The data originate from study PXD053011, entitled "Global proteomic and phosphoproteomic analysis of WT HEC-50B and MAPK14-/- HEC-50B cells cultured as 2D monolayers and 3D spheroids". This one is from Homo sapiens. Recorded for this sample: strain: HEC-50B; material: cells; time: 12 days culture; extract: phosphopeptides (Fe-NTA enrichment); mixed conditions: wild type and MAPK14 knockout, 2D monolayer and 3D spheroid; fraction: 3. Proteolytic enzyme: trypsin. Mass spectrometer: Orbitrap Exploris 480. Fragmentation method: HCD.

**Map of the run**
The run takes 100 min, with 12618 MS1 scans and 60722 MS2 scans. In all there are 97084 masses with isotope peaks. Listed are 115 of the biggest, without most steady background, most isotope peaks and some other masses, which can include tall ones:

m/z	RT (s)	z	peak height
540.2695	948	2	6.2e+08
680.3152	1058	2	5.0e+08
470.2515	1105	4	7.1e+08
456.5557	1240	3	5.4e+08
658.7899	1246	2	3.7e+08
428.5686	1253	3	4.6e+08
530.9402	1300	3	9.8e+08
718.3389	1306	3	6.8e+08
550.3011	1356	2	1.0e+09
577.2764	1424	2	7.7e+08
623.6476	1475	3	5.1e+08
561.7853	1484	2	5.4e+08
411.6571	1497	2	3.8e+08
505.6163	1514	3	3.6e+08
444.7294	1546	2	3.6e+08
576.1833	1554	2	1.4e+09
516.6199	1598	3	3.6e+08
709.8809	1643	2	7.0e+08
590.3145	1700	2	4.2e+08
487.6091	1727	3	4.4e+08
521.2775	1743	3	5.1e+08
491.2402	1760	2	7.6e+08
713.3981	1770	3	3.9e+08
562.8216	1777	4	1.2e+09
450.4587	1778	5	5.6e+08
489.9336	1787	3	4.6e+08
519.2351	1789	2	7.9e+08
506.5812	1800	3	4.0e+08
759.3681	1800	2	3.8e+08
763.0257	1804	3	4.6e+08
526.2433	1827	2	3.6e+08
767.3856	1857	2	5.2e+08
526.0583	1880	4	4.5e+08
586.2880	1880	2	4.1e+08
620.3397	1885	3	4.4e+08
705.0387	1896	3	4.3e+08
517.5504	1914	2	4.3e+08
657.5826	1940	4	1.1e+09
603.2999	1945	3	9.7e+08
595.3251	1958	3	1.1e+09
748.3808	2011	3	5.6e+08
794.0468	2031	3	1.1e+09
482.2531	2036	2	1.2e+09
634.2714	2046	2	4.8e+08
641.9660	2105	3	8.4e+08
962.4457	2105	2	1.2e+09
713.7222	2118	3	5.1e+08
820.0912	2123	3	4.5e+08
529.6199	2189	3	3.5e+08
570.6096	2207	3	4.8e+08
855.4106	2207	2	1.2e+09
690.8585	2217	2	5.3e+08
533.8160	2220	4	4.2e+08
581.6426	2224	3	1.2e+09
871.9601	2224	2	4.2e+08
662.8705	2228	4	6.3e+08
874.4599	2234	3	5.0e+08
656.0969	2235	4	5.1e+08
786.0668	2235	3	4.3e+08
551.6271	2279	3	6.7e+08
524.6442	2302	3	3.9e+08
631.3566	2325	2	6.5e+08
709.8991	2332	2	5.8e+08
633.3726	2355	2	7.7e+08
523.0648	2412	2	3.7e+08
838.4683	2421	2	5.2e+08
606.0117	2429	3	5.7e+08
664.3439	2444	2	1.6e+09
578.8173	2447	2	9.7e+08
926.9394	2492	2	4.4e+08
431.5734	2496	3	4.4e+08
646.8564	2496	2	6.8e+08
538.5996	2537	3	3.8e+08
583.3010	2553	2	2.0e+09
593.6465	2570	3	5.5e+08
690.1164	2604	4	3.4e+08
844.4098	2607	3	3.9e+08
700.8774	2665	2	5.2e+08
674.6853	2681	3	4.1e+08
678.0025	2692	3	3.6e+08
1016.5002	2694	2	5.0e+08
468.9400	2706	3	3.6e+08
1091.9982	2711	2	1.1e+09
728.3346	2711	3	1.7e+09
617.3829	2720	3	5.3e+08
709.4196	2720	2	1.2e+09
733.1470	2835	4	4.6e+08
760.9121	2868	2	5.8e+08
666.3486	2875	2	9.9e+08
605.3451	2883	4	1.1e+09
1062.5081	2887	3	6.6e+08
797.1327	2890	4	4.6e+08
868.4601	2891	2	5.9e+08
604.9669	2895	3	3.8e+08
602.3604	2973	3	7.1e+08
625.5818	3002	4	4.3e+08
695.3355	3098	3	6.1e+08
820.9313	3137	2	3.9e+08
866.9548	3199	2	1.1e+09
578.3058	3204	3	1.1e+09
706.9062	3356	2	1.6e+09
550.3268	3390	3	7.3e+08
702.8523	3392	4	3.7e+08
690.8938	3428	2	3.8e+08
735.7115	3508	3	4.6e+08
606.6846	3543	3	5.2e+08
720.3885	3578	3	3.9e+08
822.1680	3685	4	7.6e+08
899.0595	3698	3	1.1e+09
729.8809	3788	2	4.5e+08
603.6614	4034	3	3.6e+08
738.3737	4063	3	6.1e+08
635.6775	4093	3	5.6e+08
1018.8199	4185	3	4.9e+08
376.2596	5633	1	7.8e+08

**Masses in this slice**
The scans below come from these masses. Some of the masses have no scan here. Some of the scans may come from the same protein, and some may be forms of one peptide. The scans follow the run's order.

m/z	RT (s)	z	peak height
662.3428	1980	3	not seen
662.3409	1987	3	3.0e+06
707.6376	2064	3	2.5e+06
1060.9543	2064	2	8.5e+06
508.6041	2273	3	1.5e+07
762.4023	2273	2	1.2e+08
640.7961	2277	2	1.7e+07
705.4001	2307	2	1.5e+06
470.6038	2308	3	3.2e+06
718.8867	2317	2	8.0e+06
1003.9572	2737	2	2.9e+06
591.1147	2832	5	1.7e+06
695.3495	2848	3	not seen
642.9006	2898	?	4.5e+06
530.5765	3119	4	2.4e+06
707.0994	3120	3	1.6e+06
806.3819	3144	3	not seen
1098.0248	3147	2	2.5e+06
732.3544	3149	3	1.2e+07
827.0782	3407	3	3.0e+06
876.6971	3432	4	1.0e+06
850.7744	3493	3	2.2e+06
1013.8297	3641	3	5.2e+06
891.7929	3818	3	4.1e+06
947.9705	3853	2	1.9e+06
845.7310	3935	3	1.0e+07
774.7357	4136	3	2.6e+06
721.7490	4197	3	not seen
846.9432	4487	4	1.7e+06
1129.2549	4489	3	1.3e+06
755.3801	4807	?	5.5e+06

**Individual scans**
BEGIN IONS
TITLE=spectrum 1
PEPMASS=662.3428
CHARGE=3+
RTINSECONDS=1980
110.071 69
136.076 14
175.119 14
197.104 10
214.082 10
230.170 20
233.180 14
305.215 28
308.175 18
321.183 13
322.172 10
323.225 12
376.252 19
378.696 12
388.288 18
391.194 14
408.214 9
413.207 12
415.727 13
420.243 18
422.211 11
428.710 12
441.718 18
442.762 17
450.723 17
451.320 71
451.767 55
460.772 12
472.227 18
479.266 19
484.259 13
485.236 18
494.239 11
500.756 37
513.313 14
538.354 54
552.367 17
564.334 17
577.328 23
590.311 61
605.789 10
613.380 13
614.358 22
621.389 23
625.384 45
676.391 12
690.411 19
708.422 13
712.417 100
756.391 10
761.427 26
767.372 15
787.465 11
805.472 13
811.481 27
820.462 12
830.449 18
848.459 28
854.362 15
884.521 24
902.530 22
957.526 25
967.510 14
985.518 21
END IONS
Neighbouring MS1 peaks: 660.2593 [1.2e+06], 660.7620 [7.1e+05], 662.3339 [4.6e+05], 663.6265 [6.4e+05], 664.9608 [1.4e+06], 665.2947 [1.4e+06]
Likeliest peptide: (tmtpro)-AHTFSHPPSS(ph)TK(tmtpro) 80%; or (tmtpro)-AHTFSHPPS(ph)STK(tmtpro) 15%
The site of the modification is ambiguous.
Protein: TBC1 domain family member 4 (TBC1D4, O60343)
Annotation for the first candidate: y1 451.320, y2 552.367, y6(2+) 500.756, b1 376.252, b2 513.313, b3 614.358, b4 761.427, b5 848.459, b6 985.518, b8(2+) 590.311, y3-H3PO4 621.389, y4-H3PO4 708.422, y5-H3PO4 805.472, y6-H3PO4 902.530, y6-H3PO4(2+) 451.767, b5-H2O 830.449, b5-H2O(2+) 415.727, b6-H2O 967.510, b6-H2O(2+) 484.259, a5 820.462, a6 957.526, Imm-H 110.071, intact tag 305.215

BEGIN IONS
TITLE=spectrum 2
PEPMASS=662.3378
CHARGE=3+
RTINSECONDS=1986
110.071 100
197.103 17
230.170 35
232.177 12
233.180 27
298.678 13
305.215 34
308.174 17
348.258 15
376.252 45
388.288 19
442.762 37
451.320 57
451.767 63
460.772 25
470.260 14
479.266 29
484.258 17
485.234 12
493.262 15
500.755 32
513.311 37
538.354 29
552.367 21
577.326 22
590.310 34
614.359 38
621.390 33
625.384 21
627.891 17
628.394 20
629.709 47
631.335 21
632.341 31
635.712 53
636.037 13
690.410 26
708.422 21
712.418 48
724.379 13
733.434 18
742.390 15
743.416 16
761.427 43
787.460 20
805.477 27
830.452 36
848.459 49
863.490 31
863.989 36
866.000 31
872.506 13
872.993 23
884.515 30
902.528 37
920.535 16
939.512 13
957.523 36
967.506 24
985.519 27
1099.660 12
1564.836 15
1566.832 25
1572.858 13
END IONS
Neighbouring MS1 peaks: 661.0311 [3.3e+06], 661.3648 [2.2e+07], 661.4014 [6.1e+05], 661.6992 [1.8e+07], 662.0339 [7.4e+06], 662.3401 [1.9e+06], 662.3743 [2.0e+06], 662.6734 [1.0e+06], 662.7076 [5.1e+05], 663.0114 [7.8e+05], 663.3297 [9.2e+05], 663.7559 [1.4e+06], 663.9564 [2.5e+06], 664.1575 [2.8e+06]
Likeliest peptide: (tmtpro)-AHTFSHPPSS(ph)TK(tmtpro) 70%; or (tmtpro)-AHTFSHPPS(ph)STK(tmtpro) 15%; or (tmtpro)-AHTFSHPPSST(ph)K(tmtpro) 5%
The site of the modification is ambiguous.
Protein: TBC1 domain family member 4 (TBC1D4, O60343)
Annotation for the first candidate: y1 451.320, y2 552.367, y6(2+) 500.755, b1 376.252, b2 513.311, b3 614.359, b4 761.427, b5 848.459, b6 985.519, b6(2+) 493.262, b8(2+) 590.310, y3-H3PO4 621.390, y4-H3PO4 708.422, y5-H3PO4 805.477, y6-H3PO4 902.528, y6-H3PO4(2+) 451.767, b3-H2O(2+) 298.678, b4-H2O 743.416, b5-H2O 830.452, b6-H2O 967.506, b6-H2O(2+) 484.258, a1 348.258, a4 733.434, a6 957.523, Imm-H 110.071, intact tag 305.215

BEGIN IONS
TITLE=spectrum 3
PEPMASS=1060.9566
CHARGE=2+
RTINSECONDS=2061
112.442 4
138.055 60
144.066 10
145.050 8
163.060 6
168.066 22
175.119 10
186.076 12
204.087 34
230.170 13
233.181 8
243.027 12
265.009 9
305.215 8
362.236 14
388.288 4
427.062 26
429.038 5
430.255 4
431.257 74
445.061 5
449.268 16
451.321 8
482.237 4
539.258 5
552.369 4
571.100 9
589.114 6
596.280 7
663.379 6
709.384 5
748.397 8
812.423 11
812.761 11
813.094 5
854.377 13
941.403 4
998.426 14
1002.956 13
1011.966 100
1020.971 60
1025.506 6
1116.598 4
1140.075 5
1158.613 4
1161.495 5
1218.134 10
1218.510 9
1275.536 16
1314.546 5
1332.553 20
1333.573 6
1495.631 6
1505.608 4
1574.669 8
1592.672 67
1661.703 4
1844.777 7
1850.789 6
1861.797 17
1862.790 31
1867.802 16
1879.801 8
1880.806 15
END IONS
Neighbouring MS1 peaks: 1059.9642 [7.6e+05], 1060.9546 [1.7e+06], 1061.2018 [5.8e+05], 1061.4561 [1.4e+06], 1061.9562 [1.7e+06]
Likeliest peptide: (tmtpro)-GS(ph)PYGGGYGSGGGSGGYGSR 99%
Protein: Heterogeneous nuclear ribonucleoprotein A3 (HNRNPA3, P51991)
Annotation: y1 175.119, y4 482.237, y5 539.258, y6 596.280, y10 854.377, y11 941.403, y12 998.426, y13 1161.495, y14 1218.510, y15 1275.536, y16 1332.553, y17 1495.631, y18 1592.672, b1 362.236, y16-H2O 1314.546, y18-H2O 1574.669, y19-H3PO4 1661.703, b2-H3PO4 431.257, b5-H3PO4 748.397, b8-H3PO4 1025.506, parent-H3PO4(2+) 1011.966, intact tag 305.215

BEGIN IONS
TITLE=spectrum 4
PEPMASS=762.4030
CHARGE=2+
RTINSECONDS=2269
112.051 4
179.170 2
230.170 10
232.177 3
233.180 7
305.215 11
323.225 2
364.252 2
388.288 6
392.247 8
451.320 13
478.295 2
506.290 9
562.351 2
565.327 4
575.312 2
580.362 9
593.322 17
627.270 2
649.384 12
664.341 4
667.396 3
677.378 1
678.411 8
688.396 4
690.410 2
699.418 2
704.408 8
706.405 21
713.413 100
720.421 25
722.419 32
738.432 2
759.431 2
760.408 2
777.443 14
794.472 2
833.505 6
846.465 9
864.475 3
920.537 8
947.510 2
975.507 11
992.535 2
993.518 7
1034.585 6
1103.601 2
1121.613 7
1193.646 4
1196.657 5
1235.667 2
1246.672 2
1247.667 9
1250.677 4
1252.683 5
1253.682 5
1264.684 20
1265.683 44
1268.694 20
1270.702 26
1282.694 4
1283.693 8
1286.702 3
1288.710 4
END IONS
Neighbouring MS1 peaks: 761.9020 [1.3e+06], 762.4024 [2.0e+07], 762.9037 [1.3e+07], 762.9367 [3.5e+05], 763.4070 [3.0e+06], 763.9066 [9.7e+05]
Likeliest peptide: (tmtpro)-SNSLAS(ph)EK(tmtpro) 99%
Protein: TBC1 domain family member 4 (TBC1D4, O60343)
Annotation: y1 451.320, y2 580.362, b1 392.247, b2 506.290, b3 593.322, b4 706.405, b5 777.443, y2-H2O 562.351, y3-H3PO4 649.384, y4-H3PO4 720.421, y5-H3PO4 833.505, y6-H3PO4 920.537, y7-H3PO4 1034.585, b3-H2O 575.312, b4-H2O 688.396, b5-H2O 759.431, b6-H3PO4 846.465, b7-H3PO4 975.507, a1 364.252, a2 478.295, a3 565.327, a4 678.411, parent-H3PO4(2+) 713.413, intact tag 305.215

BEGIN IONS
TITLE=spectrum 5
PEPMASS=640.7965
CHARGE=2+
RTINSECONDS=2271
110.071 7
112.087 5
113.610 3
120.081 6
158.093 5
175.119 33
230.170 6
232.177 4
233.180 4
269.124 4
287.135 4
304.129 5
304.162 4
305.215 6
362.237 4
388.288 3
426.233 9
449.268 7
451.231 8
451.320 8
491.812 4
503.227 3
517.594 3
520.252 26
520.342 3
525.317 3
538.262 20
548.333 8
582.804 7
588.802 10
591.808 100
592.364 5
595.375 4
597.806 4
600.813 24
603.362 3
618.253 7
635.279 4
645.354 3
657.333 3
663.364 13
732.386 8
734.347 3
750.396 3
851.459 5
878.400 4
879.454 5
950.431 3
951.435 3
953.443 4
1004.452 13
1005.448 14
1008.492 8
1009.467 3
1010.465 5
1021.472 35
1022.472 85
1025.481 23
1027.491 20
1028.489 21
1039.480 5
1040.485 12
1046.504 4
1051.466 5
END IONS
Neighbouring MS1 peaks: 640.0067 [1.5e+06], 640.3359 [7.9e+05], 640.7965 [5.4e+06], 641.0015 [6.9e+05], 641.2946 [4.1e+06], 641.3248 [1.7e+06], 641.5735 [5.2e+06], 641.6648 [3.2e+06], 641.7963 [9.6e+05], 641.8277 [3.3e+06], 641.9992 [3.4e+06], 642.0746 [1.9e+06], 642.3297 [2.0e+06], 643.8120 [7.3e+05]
Likeliest peptide: (tmtpro)-GSVDS(ph)FER 99%
Protein: TBC1 domain family member 4 (TBC1D4, O60343)
Annotation: y1 175.119, y2 304.162, y3 451.231, b1 362.237, b2 449.268, b3 548.333, b4 663.364, y1-NH3 158.093, y2-NH3 287.135, y4-H3PO4 520.252, y5-H3PO4 635.279, y6-H3PO4 734.347, b4-H2O 645.354, b5-H3PO4 732.386, b6-H3PO4 879.454, b7-H3PO4 1008.492, a3 520.342, parent-H3PO4(2+) 591.808, Imm-R-NH3 112.087, Imm-F 120.081, intact tag 305.215

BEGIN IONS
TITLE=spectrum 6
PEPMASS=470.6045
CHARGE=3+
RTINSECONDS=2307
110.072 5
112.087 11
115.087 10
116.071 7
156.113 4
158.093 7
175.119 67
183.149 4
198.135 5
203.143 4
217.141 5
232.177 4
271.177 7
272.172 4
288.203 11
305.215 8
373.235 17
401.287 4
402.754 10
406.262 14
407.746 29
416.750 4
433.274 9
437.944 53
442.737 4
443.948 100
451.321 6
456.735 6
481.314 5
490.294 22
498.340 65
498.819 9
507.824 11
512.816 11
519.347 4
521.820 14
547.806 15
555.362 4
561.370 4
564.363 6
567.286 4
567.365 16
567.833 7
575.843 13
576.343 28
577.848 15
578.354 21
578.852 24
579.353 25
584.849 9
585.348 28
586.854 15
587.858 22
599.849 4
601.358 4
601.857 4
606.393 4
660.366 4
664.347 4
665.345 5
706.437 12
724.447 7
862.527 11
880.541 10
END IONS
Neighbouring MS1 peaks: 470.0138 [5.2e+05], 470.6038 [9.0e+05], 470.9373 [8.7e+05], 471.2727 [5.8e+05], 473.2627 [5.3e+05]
Likeliest peptide: (tmtpro)-QGVRS(ph)PLLR 99%
Protein: TBC1 domain family member 4 (TBC1D4, O60343)
Annotation: y1 175.119, y2 288.203, y3 401.287, y4 498.340, y5 665.345, b1 433.274, b2 490.294, b4(2+) 373.235, b5(2+) 456.735, y1-NH3 158.093, y2-NH3 271.177, y4-NH3 481.314, y5-H3PO4 567.365, b5-H3PO4(2+) 407.746, b7-H3PO4(2+) 512.816, a3 561.370, parent-H3PO4(3+) 437.944, Imm-R-NH3 112.087, intact tag 305.215

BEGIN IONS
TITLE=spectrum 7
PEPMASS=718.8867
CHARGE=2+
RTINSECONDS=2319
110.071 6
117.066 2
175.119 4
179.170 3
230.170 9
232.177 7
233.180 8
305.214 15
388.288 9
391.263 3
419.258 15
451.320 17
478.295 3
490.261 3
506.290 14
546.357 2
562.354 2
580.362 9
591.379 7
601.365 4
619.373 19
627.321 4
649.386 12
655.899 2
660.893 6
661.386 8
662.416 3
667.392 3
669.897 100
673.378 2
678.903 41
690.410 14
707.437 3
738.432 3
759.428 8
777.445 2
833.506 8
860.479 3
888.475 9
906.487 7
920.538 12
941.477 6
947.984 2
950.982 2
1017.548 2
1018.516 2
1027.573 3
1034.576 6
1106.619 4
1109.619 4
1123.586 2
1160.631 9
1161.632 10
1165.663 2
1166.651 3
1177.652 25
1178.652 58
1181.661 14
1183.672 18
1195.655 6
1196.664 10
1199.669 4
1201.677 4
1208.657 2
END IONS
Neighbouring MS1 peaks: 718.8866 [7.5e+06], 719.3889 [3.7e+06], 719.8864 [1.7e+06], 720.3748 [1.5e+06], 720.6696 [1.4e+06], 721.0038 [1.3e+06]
Compared with scan 4, this peptide measures about 87.03 Da lighter. The peaks in common include scan 4's y1 and y2. Moved by the same mass: that scan's b2 to 419.258 (b1 here), b3 to 506.290 (b2 here), b4 to 619.373 (b3 here), b5 to 690.410 (b4 here).
Likeliest peptide: (tmtpro)-NSLAS(ph)EK(tmtpro) 99%
Protein: TBC1 domain family member 4 (TBC1D4, O60343)
Annotation: y1 451.320, y2 580.362, y6 1018.516, b1 419.258, b2 506.290, b3 619.373, b4 690.410, y2-H2O 562.354, y3-H3PO4 649.386, y5-H3PO4 833.506, y6-H3PO4 920.538, b3-H2O 601.365, b4-NH3 673.378, b5-H3PO4 759.428, b6-H3PO4 888.475, a1 391.263, a2 478.295, a3 591.379, a4 662.416, parent-H3PO4(2+) 669.897, intact tag 305.214

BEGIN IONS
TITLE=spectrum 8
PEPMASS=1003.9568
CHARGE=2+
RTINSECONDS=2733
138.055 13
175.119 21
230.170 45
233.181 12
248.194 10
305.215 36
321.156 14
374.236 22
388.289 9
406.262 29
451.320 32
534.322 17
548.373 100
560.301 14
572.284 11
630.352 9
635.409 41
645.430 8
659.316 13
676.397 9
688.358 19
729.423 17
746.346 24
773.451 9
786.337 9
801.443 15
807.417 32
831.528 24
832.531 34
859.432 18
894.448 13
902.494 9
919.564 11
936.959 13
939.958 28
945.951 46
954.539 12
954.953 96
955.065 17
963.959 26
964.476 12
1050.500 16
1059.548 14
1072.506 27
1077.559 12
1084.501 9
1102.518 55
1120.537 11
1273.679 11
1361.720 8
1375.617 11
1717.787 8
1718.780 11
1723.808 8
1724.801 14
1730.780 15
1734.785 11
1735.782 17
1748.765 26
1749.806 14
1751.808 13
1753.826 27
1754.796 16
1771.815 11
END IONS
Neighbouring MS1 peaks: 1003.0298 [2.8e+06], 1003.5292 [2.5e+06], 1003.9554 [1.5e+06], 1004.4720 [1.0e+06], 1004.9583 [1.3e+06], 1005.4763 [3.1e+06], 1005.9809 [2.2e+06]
Likeliest peptide: (tmtpro)-TQTGDSSS(ph)ISSFSYR 60%; or (tmtpro)-TQTGDSS(ph)SISSFSYR 35%
The site of the modification is ambiguous.
Protein: GRIP1-associated protein 1 (GRIPAP1, Q4V328)
Annotation for the first candidate: y1 175.119, y4 572.284, y5 659.316, y6 746.346, y7 859.432, b1 406.262, b2 534.322, b5 807.417, b6 894.448, y2-NH3 321.156, y10-H3PO4 1102.518, y13-H3PO4 1375.617, b8-H3PO4 1050.500, intact tag 305.215

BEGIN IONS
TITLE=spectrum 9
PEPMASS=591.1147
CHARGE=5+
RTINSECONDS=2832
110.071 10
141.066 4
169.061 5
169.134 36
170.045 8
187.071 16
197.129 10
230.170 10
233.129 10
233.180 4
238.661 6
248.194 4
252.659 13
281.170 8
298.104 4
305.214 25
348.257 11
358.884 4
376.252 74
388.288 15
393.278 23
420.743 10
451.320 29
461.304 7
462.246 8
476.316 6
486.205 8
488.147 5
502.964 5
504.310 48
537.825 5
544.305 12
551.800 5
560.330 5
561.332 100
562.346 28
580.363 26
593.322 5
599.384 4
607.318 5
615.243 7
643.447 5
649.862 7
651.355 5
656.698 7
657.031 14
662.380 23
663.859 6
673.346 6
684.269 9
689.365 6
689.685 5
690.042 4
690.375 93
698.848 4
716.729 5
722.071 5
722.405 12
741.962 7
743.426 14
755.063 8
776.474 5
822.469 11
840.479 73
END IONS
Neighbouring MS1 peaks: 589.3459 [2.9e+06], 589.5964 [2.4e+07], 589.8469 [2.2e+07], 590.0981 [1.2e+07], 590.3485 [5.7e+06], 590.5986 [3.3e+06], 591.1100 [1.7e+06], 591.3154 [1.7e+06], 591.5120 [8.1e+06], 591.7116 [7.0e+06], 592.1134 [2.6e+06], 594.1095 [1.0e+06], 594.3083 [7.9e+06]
Likeliest peptide: no peptide assigned

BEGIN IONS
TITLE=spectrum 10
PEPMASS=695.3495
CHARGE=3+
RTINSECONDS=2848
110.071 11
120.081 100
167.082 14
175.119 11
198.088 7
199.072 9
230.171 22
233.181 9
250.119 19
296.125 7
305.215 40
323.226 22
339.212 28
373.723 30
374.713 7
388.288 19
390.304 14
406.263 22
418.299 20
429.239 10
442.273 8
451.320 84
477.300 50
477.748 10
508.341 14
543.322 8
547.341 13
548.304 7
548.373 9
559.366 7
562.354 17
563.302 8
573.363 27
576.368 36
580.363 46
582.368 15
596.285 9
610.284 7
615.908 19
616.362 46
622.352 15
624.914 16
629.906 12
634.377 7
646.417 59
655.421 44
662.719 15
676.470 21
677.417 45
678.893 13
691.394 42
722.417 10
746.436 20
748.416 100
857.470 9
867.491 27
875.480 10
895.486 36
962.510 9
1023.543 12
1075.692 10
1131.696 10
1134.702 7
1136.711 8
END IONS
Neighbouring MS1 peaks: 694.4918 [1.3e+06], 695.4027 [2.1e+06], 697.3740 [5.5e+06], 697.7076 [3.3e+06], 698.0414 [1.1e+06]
Likeliest peptide: unassigned

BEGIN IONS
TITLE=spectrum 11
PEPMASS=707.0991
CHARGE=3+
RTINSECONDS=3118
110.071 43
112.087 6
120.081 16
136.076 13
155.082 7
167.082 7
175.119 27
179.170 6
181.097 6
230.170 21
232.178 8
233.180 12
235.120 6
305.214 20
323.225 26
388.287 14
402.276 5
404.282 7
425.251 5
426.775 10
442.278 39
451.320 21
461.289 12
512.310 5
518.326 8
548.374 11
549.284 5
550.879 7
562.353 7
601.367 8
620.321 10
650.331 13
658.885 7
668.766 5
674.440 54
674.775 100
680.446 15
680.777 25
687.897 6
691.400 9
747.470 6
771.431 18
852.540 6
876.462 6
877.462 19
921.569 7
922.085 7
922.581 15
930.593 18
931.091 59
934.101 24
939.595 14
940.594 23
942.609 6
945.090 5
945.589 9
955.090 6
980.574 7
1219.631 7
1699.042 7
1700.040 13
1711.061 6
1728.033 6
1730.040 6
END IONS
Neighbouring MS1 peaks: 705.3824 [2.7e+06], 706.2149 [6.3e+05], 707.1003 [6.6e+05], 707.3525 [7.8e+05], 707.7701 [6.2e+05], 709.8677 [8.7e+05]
Likeliest peptide: (tmtpro)-K(tmtpro)DS(ph)LLK(tmtpro)PGLR 90%
Protein: Leucine-rich repeat and calponin homology domain-containing protein 4 (LRCH4, O75427)
Annotation: y1 175.119, y4 442.278, y7(2+) 550.879, b2 852.540, b2(2+) 426.775, y4-NH3 425.251, b3-H3PO4 921.569, b3-H3PO4(2+) 461.289, parent-H3PO4(3+) 674.440, Imm-R-NH3 112.087, intact tag 305.214, parent-H3PO4(3+) iso1 674.775

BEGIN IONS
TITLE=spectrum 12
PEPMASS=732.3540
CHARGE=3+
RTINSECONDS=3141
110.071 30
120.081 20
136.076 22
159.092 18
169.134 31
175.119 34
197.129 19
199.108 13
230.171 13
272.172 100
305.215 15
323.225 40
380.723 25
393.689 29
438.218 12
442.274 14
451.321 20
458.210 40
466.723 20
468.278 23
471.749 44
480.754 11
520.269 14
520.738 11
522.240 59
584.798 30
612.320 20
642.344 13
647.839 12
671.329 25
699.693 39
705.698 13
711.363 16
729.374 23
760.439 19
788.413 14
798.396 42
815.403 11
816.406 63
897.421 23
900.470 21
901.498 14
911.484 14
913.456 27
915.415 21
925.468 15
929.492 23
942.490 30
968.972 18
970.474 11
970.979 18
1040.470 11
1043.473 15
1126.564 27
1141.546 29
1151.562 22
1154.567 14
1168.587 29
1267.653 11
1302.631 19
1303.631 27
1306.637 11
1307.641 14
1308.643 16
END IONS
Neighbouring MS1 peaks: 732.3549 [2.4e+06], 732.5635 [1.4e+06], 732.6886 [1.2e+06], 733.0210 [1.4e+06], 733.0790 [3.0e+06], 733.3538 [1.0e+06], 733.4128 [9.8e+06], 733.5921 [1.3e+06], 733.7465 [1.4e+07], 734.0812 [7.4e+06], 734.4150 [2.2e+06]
Likeliest peptide: (tmtpro)-YSSSSIPEPFGSRGS(ph)PR 90%; or (tmtpro)-YSSSSIPEPFGS(ph)RGSPR 5%
The site of the modification is ambiguous.
Protein: RelA-associated inhibitor (PPP1R13L, Q8WUF5)
Annotation for the first candidate: y1 175.119, y2 272.172, y9 1040.470, y9(2+) 520.738, b1 468.278, b3 642.344, b4 729.374, b5 816.406, b6 929.492, y9-H3PO4 942.490, y9-H3PO4(2+) 471.749, y11-H3PO4 1168.587, y11-H3PO4(2+) 584.798, y16-H3PO4(2+) 815.403, b4-H2O 711.363, b5-H2O 798.396, b6-H2O 911.484, b15-H3PO4(2+) 913.456, a5 788.413, a6 901.498, parent-H3PO4(3+) 699.693, Imm-F 120.081, Imm-Y 136.076, intact tag 305.215

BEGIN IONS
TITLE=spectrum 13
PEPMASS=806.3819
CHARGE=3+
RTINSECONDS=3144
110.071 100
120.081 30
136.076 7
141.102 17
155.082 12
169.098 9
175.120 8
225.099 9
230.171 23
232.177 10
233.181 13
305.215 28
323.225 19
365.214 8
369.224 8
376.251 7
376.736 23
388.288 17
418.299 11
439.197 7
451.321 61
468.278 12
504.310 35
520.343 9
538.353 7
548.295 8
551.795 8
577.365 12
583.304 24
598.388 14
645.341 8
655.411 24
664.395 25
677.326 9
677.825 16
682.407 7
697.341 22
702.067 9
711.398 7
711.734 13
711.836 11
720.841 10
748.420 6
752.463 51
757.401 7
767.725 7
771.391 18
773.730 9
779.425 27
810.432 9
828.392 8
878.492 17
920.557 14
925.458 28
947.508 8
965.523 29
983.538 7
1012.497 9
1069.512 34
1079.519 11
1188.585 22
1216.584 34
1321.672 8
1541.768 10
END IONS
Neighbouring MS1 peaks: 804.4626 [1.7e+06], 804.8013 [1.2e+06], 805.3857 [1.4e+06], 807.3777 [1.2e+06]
Likeliest peptide: (tmtpro)-YDGGLDSGFHSVDSGS(ph)K(tmtpro) selected as M+1 65%; or (tmtpro)-YDGGLDSGFHSVDS(ph)GSK(tmtpro) selected as M+1 30%
The site of the modification is ambiguous.
Protein: Leucine-rich repeat and calponin homology domain-containing protein 4 (LRCH4, O75427)
Annotation for the first candidate: y1 451.321, b1 468.278, b2 583.304, b4 697.341, b5 810.432, b6 925.458, b7 1012.497, b8 1069.512, b9 1216.584, b10(2+) 677.326, b11(2+) 720.841, y2-H3PO4 520.343, y3-H3PO4 577.365, y4-H3PO4 664.395, y5-H3PO4 779.425, y6-H3PO4 878.492, y7-H3PO4 965.523, y8-H3PO4(2+) 551.795, b11-H2O(2+) 711.836, a9 1188.585, int HS 225.099, int HSVD 439.197, Imm-H 110.071, Imm-F 120.081, Imm-Y 136.076, intact tag 305.215, b10(2+) iso1 677.825

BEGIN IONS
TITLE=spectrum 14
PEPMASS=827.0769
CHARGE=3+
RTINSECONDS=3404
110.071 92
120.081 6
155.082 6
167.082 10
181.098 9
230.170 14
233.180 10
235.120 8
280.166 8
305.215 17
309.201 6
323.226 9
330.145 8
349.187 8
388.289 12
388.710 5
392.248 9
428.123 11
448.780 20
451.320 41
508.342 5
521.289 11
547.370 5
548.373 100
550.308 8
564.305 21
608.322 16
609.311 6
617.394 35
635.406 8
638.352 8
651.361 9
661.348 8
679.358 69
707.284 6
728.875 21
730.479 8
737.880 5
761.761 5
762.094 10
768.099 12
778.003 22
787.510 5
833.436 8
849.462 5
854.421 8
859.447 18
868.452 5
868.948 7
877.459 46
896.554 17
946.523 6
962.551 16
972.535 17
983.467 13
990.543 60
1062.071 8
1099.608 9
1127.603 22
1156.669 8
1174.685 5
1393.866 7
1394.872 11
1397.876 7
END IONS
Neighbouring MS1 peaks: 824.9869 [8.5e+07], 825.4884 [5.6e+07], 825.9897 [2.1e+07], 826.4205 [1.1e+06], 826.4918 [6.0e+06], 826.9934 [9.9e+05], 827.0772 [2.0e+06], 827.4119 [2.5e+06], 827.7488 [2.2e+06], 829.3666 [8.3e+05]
Likeliest peptide: (tmtpro)-SESAPTLHPYS(ph)PLS(ph)PK(tmtpro) 98%
Protein: RelA-associated inhibitor (PPP1R13L, Q8WUF5)
Annotation: y1 451.320, y2 548.373, b1 392.248, b2 521.289, b3 608.322, b4 679.358, b6 877.459, b7 990.543, b8 1127.603, b8(2+) 564.305, y3-H3PO4 617.394, y3-H3PO4(2+) 309.201, y3-H2O(2+) 349.187, y4-H3PO4 730.479, b4-H2O 661.348, b6-H2O 859.447, b7-H2O 972.535, b11-H3PO4(2+) 728.875, a4 651.361, a6 849.462, a7 962.551, a8 1099.608, int HP 235.120, int PYS(ph) 428.123, Imm-H 110.071, intact tag 305.215

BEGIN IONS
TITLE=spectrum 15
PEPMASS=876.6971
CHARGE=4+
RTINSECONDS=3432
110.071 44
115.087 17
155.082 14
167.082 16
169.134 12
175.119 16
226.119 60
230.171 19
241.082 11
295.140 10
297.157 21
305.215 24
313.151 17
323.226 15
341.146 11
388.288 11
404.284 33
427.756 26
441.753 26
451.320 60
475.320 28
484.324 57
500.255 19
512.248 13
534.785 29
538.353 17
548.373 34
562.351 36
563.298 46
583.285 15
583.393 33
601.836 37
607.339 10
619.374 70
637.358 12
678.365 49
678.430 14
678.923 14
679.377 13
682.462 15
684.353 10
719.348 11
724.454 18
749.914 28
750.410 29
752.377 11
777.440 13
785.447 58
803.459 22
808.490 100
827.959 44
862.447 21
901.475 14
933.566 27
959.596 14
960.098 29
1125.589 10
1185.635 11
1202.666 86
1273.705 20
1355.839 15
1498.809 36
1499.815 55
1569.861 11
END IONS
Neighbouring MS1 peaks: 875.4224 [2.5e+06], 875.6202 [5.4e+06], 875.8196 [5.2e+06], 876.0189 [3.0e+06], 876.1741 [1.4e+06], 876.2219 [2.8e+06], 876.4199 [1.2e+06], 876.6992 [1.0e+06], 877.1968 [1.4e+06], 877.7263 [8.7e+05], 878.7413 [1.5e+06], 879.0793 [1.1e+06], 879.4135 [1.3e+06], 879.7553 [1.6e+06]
Likeliest peptide: (tmtpro)-VASGPS(ph)PGEGISPQSAQAPQAPGDNHVVPVLR 85%
Protein: Major vault protein (MVP, Q14764)
Annotation: y1 175.119, y4 484.324, y5 583.393, y6 682.462, y8 933.566, y11 1202.666, y11(2+) 601.836, y12 1273.705, y12(2+) 637.358, y14 1498.809, y14(2+) 749.914, y15 1569.861, b1 404.284, b2 475.320, b3 562.351, b4 619.374, y11-NH3 1185.635, b6-H3PO4 785.447, b10-H3PO4 1125.589, int APG 226.119, int SPQ-H2O 295.140, int QAP 297.157, int SPQ 313.151, int PGEG 341.146, int PQSAQ 512.248, int PQSAQA 583.285, Imm-H 110.071, intact tag 305.215, y14(2+) iso1 750.410, y14 iso1 1499.815

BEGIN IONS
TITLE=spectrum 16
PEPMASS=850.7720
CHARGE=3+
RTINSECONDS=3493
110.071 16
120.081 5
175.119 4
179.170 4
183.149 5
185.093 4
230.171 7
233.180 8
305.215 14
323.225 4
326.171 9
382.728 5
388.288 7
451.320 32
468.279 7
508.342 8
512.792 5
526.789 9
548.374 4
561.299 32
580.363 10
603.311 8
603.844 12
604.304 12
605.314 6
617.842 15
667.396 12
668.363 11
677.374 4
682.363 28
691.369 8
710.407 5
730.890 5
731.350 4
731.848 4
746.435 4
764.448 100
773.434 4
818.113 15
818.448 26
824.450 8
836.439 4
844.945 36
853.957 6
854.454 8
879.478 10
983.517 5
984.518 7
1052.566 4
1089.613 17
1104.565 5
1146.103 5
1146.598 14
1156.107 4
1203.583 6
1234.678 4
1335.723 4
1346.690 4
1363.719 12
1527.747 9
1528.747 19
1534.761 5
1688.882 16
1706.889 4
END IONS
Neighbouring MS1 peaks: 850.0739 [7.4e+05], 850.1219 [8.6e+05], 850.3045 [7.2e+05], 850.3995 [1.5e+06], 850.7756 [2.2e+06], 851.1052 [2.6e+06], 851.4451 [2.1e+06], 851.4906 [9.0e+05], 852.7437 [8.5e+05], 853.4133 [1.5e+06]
Likeliest peptide: (tmtpro)-YLERGES(ph)IEPLDPSEK(tmtpro) 99%
Protein: Receptor tyrosine-protein kinase erbB-3 (ERBB3, P21860)
Annotation: y1 451.320, y2 580.363, y3 667.396, y4 764.448, y4(2+) 382.728, y5 879.478, y7 1089.613, b1 468.279, b3 710.407, b6 1052.566, b6(2+) 526.789, b9(2+) 731.350, y4-H2O 746.435, b7-H3PO4(2+) 561.299, b8-H3PO4 1234.678, b8-H3PO4(2+) 617.842, b9-H3PO4 1363.719, b9-H3PO4(2+) 682.363, b10-H3PO4(2+) 730.890, b12-H3PO4 1688.882, b12-H3PO4(2+) 844.945, parent-H3PO4(3+) 818.113, int PS 185.093, int PLD 326.171, intact tag 305.215, b9(2+) iso1 731.848, parent-H3PO4(3+) iso1 818.448

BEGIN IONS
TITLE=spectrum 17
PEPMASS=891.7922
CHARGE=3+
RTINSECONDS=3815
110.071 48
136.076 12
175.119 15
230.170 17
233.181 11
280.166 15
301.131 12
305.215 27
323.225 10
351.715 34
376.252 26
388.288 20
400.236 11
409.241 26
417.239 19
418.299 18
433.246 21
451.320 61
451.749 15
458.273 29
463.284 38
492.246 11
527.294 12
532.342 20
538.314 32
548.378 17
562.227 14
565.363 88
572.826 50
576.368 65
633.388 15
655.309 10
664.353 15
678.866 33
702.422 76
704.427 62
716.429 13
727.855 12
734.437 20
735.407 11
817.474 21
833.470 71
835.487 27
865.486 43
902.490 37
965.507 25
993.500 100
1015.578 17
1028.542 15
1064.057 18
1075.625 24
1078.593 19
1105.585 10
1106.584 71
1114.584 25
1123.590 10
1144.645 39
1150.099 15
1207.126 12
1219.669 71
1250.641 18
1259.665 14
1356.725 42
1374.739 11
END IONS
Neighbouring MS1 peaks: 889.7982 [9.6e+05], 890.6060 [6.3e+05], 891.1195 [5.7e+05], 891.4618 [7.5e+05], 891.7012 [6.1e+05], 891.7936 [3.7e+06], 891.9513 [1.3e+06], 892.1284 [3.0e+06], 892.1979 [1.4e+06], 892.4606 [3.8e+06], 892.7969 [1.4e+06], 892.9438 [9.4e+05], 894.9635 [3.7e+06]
Likeliest peptide: (tmtpro)-ASIQEC(cam)ILPDS(ph)PLYHNK(tmtpro) 99%
Protein: Sphingomyelin phosphodiesterase 4 (SMPD4, Q9NXE4)
Annotation: y1 451.320, y2 565.363, y3 702.422, y3(2+) 351.715, y4 865.486, y4(2+) 433.246, y6 1075.625, y6(2+) 538.314, y9(2+) 727.855, b1 376.252, b2 463.284, b3 576.368, b4 704.427, b5 833.470, b6 993.500, b7 1106.584, b8 1219.669, y7-H3PO4 1144.645, y7-H3PO4(2+) 572.826, y8-H3PO4 1259.665, y9-H3PO4 1356.725, y9-H3PO4(2+) 678.866, y10-H3PO4(2+) 735.407, a3 548.378, a6 965.507, a7 1078.593, int YH 301.131, Imm-H 110.071, Imm-Y 136.076, intact tag 305.215

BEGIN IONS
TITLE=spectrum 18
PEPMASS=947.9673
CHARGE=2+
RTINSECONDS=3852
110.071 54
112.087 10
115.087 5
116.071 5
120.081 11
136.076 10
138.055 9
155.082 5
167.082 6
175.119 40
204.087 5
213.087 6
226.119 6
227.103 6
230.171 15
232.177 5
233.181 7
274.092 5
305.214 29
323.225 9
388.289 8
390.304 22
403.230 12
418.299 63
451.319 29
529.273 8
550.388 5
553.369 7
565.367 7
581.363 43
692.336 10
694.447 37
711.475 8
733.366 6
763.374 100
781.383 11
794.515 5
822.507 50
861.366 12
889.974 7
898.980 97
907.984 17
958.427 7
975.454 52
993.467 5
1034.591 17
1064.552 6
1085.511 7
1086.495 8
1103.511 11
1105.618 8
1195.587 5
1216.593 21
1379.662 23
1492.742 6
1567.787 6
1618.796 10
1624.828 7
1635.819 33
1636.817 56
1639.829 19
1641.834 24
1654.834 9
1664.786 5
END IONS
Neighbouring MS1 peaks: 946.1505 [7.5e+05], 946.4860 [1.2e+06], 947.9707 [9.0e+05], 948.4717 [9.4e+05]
Likeliest peptide: (tmtpro)-LYLQPDAYGS(ph)LDR 99%
Protein: RelA-associated inhibitor (PPP1R13L, Q8WUF5)
Annotation: y1 175.119, y3 403.230, b1 418.299, b2 581.363, b3 694.447, b4 822.507, b6 1034.591, b7 1105.618, y5-H3PO4 529.273, y6-H3PO4 692.336, y7-H3PO4 763.374, y9-H3PO4 975.454, y10-H3PO4 1103.511, y11-H3PO4 1216.593, y12-H3PO4 1379.662, a1 390.304, a2 553.369, a4 794.515, parent-H3PO4(2+) 898.980, int PD 213.087, int QP 226.119, Imm-R-NH3 112.087, Imm-Y 136.076, intact tag 305.214

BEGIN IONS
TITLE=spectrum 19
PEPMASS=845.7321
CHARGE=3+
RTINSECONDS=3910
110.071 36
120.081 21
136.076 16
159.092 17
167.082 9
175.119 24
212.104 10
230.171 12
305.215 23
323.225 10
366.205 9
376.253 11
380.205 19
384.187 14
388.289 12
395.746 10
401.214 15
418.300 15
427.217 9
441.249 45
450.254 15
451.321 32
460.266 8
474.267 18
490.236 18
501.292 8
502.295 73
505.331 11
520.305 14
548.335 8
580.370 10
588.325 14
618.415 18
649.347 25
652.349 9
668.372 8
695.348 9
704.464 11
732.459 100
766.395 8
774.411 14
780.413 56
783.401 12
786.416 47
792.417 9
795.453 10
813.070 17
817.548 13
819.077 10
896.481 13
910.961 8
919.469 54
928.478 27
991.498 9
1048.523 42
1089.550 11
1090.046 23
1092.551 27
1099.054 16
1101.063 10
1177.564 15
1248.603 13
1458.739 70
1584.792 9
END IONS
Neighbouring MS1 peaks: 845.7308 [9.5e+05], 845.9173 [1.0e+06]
Likeliest peptide: (tmtpro)-AGS(ph)PRGS(ph)PLAEGPQAFFPER 99%
Protein: RelA-associated inhibitor (PPP1R13L, Q8WUF5)
Annotation: y1 175.119, y3 401.214, y5 695.348, y6 766.395, y8 991.498, y9 1048.523, y10 1177.564, y11 1248.603, y13 1458.739, b1 376.253, b5(2+) 427.217, y3-NH3 384.187, y15-H3PO4 1584.792, y17-H3PO4(2+) 919.469, b3-H3PO4 502.295, b7-H3PO4(2+) 490.236, parent-H3PO4(3+) 813.070, Imm-F 120.081, intact tag 305.215

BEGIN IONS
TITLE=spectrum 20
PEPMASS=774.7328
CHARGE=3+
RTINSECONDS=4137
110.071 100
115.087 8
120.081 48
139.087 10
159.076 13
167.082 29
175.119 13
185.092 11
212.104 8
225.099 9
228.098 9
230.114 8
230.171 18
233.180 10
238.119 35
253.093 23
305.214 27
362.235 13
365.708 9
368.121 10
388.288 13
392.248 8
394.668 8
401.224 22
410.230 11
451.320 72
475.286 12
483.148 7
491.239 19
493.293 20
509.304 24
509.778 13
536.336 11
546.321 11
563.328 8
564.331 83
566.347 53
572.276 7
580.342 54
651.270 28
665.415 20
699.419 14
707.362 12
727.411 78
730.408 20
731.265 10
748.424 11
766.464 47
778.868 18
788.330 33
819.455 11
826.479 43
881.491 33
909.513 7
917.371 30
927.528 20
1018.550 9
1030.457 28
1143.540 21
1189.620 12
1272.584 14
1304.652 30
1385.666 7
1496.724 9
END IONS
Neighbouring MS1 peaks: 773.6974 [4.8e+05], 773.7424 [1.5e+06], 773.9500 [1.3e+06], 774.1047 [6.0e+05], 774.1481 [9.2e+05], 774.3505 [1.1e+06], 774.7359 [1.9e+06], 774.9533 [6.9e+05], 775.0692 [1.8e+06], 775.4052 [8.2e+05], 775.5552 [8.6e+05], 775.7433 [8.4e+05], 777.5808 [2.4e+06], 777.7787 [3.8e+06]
Likeliest peptide: (tmtpro)-GFAFVTFDDHDTVDK(tmtpro) 99%
Protein: Heterogeneous nuclear ribonucleoprotein A3 (HNRNPA3, P51991)
Annotation: y1 451.320, y2 566.347, y3 665.415, y4 766.464, y5 881.491, y6 1018.550, y6(2+) 509.778, y10 1496.724, b1 362.235, b2 509.304, b3 580.342, b4 727.411, b5 826.479, b6 927.528, b8 1189.620, b9 1304.652, b11(2+) 778.868, b6-H2O 909.513, a4 699.419, int DH-CO 225.099, int DH 253.093, int DDH 368.121, int DDHD 483.148, Imm-H 110.071, Imm-F 120.081, intact tag 305.214

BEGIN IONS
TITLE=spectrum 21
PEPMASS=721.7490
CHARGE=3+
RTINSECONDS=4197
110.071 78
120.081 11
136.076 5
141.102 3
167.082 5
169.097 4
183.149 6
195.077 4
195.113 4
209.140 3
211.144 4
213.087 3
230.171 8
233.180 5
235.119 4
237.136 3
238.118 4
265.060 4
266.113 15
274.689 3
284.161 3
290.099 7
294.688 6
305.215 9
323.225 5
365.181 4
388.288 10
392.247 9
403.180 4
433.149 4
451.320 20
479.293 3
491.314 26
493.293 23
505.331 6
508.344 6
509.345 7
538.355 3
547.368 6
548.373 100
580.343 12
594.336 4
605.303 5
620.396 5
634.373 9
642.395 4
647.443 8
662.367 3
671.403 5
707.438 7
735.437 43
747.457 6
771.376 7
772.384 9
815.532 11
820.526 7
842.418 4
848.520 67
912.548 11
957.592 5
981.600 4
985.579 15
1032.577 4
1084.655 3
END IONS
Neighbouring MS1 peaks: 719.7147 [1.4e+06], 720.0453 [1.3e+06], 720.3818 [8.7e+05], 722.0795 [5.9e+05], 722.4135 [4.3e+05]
Likeliest peptide: (tmtpro)-SVPFIHVPS(ph)PAVPK(tmtpro) 99%
Protein: Leucine-rich repeat and calponin homology domain-containing protein 4 (LRCH4, O75427)
Annotation: y1 451.320, y2 548.373, y2(2+) 274.689, y3 647.443, y5 815.532, b1 392.247, b2 491.314, b4 735.437, b5 848.520, b6 985.579, b6(2+) 493.293, b7 1084.655, y7-H3PO4 981.600, a4 707.438, a5 820.526, int PA-CO 141.102, int PA 169.097, int HV-CO 209.140, int HV 237.136, int PS(ph) 265.060, int PS(ph)PA 433.149, int PFIHV 594.336, Imm-H 110.071, Imm-F 120.081, intact tag 305.215

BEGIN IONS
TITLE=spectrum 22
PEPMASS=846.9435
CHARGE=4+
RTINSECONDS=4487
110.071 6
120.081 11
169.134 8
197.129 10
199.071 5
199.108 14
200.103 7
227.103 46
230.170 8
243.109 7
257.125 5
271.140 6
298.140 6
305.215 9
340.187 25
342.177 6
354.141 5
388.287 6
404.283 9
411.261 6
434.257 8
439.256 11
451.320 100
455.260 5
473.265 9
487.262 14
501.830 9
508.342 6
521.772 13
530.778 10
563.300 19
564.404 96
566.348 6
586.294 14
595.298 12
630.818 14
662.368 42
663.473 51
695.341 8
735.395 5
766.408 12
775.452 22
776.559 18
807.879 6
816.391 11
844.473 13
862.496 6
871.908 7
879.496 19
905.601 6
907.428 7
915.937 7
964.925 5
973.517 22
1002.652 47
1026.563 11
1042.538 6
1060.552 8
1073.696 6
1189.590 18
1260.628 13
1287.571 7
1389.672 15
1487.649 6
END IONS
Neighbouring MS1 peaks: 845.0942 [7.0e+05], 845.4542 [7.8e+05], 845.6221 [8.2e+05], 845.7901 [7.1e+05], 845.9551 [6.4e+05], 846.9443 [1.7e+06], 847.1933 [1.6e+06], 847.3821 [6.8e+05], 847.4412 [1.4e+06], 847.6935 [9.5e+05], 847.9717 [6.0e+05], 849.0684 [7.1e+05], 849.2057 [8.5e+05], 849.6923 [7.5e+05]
Likeliest peptide: (tmtpro)-EEVLS(ph)ESEAENQQAGAAALAPEIVIK(tmtpro) 85%; or (tmtpro)-EEVLSES(ph)EAENQQAGAAALAPEIVIK(tmtpro) 10%
The site of the modification is ambiguous.
Protein: Anaphase-promoting complex subunit 4 (ANAPC4, Q9UJX5)
Annotation for the first candidate: y1 451.320, y2 564.404, y3 663.473, y4 776.559, y5 905.601, y6 1002.652, y6(2+) 501.830, y7 1073.696, b1 434.257, b2 563.300, b3 662.368, b4 775.452, b8 1287.571, b10 1487.649, b5-H3PO4 844.473, b6-H3PO4 973.517, b7-H3PO4 1060.552, b8-H3PO4 1189.590, b9-H3PO4 1260.628, b10-H3PO4 1389.672, int PE-CO 199.108, int QA 200.103, int PE 227.103, int NQ 243.109, int QQ 257.125, int AGAA 271.140, int APE 298.140, int PEI 340.187, int PEIV 439.256, intact tag 305.215

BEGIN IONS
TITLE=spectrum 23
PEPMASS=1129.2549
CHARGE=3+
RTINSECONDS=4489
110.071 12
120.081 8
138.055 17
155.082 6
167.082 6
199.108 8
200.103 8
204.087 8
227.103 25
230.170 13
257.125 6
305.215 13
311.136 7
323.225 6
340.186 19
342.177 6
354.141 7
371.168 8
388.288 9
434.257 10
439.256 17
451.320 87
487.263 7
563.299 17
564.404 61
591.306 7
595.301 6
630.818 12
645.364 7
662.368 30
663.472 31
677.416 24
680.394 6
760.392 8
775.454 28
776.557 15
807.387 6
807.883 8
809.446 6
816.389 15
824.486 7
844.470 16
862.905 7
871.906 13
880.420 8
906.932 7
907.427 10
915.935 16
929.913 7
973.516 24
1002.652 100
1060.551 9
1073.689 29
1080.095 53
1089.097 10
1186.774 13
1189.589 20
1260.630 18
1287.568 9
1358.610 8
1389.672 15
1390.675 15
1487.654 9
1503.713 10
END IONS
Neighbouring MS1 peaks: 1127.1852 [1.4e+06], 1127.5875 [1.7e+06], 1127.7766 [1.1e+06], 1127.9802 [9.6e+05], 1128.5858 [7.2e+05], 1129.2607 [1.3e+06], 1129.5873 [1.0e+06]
Likeliest peptide: (tmtpro)-EEVLS(ph)ESEAENQQAGAAALAPEIVIK(tmtpro) selected as M+1 95%; or (tmtpro)-EEVLSES(ph)EAENQQAGAAALAPEIVIK(tmtpro) selected as M+1 5%
The site of the modification is ambiguous.
Protein: Anaphase-promoting complex subunit 4 (ANAPC4, Q9UJX5)
Annotation for the first candidate: y1 451.320, y2 564.404, y3 663.472, y4 776.557, y6 1002.652, y7 1073.689, y8 1186.774, b1 434.257, b2 563.299, b3 662.368, b4 775.454, b8 1287.568, b9 1358.610, b10 1487.654, b5-H3PO4 844.470, b6-H3PO4 973.516, b7-H3PO4 1060.551, b8-H3PO4 1189.589, b9-H3PO4 1260.630, b10-H3PO4 1389.672, b11-H3PO4 1503.713, int PE-CO 199.108, int QA 200.103, int PE 227.103, int QQ 257.125, int PEI 340.186, int NQQ 371.168, int PEIV 439.256, intact tag 305.215, b10-H3PO4 iso1 1390.675

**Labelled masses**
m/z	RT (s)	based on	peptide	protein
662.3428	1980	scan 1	(tmtpro)-AHTFSHPPSS(ph)TK(tmtpro) (site uncertain)	TBC1D4
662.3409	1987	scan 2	(tmtpro)-AHTFSHPPSS(ph)TK(tmtpro) (site uncertain)	TBC1D4
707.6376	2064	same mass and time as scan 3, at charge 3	(tmtpro)-GS(ph)PYGGGYGSGGGSGGYGSR	HNRNPA3
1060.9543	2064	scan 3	(tmtpro)-GS(ph)PYGGGYGSGGGSGGYGSR	HNRNPA3
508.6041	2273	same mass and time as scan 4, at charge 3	(tmtpro)-SNSLAS(ph)EK(tmtpro)	TBC1D4
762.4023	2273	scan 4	(tmtpro)-SNSLAS(ph)EK(tmtpro)	TBC1D4
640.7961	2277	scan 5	(tmtpro)-GSVDS(ph)FER	TBC1D4
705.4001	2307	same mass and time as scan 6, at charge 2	(tmtpro)-QGVRS(ph)PLLR	TBC1D4
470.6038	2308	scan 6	(tmtpro)-QGVRS(ph)PLLR	TBC1D4
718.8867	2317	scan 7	(tmtpro)-NSLAS(ph)EK(tmtpro)	TBC1D4
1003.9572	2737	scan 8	(tmtpro)-TQTGDSSS(ph)ISSFSYR (site uncertain)	GRIPAP1
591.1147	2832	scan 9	unknown	-
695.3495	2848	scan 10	unknown	-
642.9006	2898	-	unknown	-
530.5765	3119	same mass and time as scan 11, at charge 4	(tmtpro)-K(tmtpro)DS(ph)LLK(tmtpro)PGLR	LRCH4
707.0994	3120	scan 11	(tmtpro)-K(tmtpro)DS(ph)LLK(tmtpro)PGLR	LRCH4
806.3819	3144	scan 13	(tmtpro)-YDGGLDSGFHSVDSGS(ph)K(tmtpro) selected as M+1 (site uncertain)	LRCH4
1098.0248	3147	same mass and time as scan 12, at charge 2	(tmtpro)-YSSSSIPEPFGSRGS(ph)PR (site uncertain)	PPP1R13L
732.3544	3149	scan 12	(tmtpro)-YSSSSIPEPFGSRGS(ph)PR (site uncertain)	PPP1R13L
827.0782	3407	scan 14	(tmtpro)-SESAPTLHPYS(ph)PLS(ph)PK(tmtpro)	PPP1R13L
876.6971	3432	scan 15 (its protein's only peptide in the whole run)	(tmtpro)-VASGPS(ph)PGEGISPQSAQAPQAPGDNHVVPVLR	MVP (rests on one peptide)
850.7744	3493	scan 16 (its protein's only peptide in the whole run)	(tmtpro)-YLERGES(ph)IEPLDPSEK(tmtpro)	ERBB3 (rests on one peptide)
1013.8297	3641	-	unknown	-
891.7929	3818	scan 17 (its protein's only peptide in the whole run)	(tmtpro)-ASIQEC(cam)ILPDS(ph)PLYHNK(tmtpro)	SMPD4 (rests on one peptide)
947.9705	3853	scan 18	(tmtpro)-LYLQPDAYGS(ph)LDR	PPP1R13L
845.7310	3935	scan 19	(tmtpro)-AGS(ph)PRGS(ph)PLAEGPQAFFPER	PPP1R13L
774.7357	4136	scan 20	(tmtpro)-GFAFVTFDDHDTVDK(tmtpro)	HNRNPA3
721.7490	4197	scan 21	(tmtpro)-SVPFIHVPS(ph)PAVPK(tmtpro)	LRCH4
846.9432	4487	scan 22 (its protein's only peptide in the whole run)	(tmtpro)-EEVLS(ph)ESEAENQQAGAAALAPEIVIK(tmtpro) (site uncertain)	ANAPC4 (rests on one peptide)
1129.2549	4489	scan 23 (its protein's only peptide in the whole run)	(tmtpro)-EEVLS(ph)ESEAENQQAGAAALAPEIVIK(tmtpro) selected as M+1 (site uncertain)	ANAPC4 (rests on one peptide)
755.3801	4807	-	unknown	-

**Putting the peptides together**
- Scans 1, 2, 4, 5, 6 and 7: 5 peptides of TBC1 domain family member 4 (TBC1D4, O60343). These scans cover residues 587-602, 640-651 and 662-670 of its 1298 residues.
- Scans 3 and 20: 2 peptides of Heterogeneous nuclear ribonucleoprotein A3 (HNRNPA3, P51991). These scans cover residues 168-182 and 357-376 of its 378 residues.
- Scans 11, 13 and 21: 3 peptides of Leucine-rich repeat and calponin homology domain-containing protein 4 (LRCH4, O75427). These scans cover residues 294-310, 430-439 and 581-594 of its 683 residues.
- Scans 12, 14, 18 and 19: 4 peptides of RelA-associated inhibitor (PPP1R13L, Q8WUF5). These scans cover residues 70-86, 100-115, 125-137 and 181-200 of its 828 residues.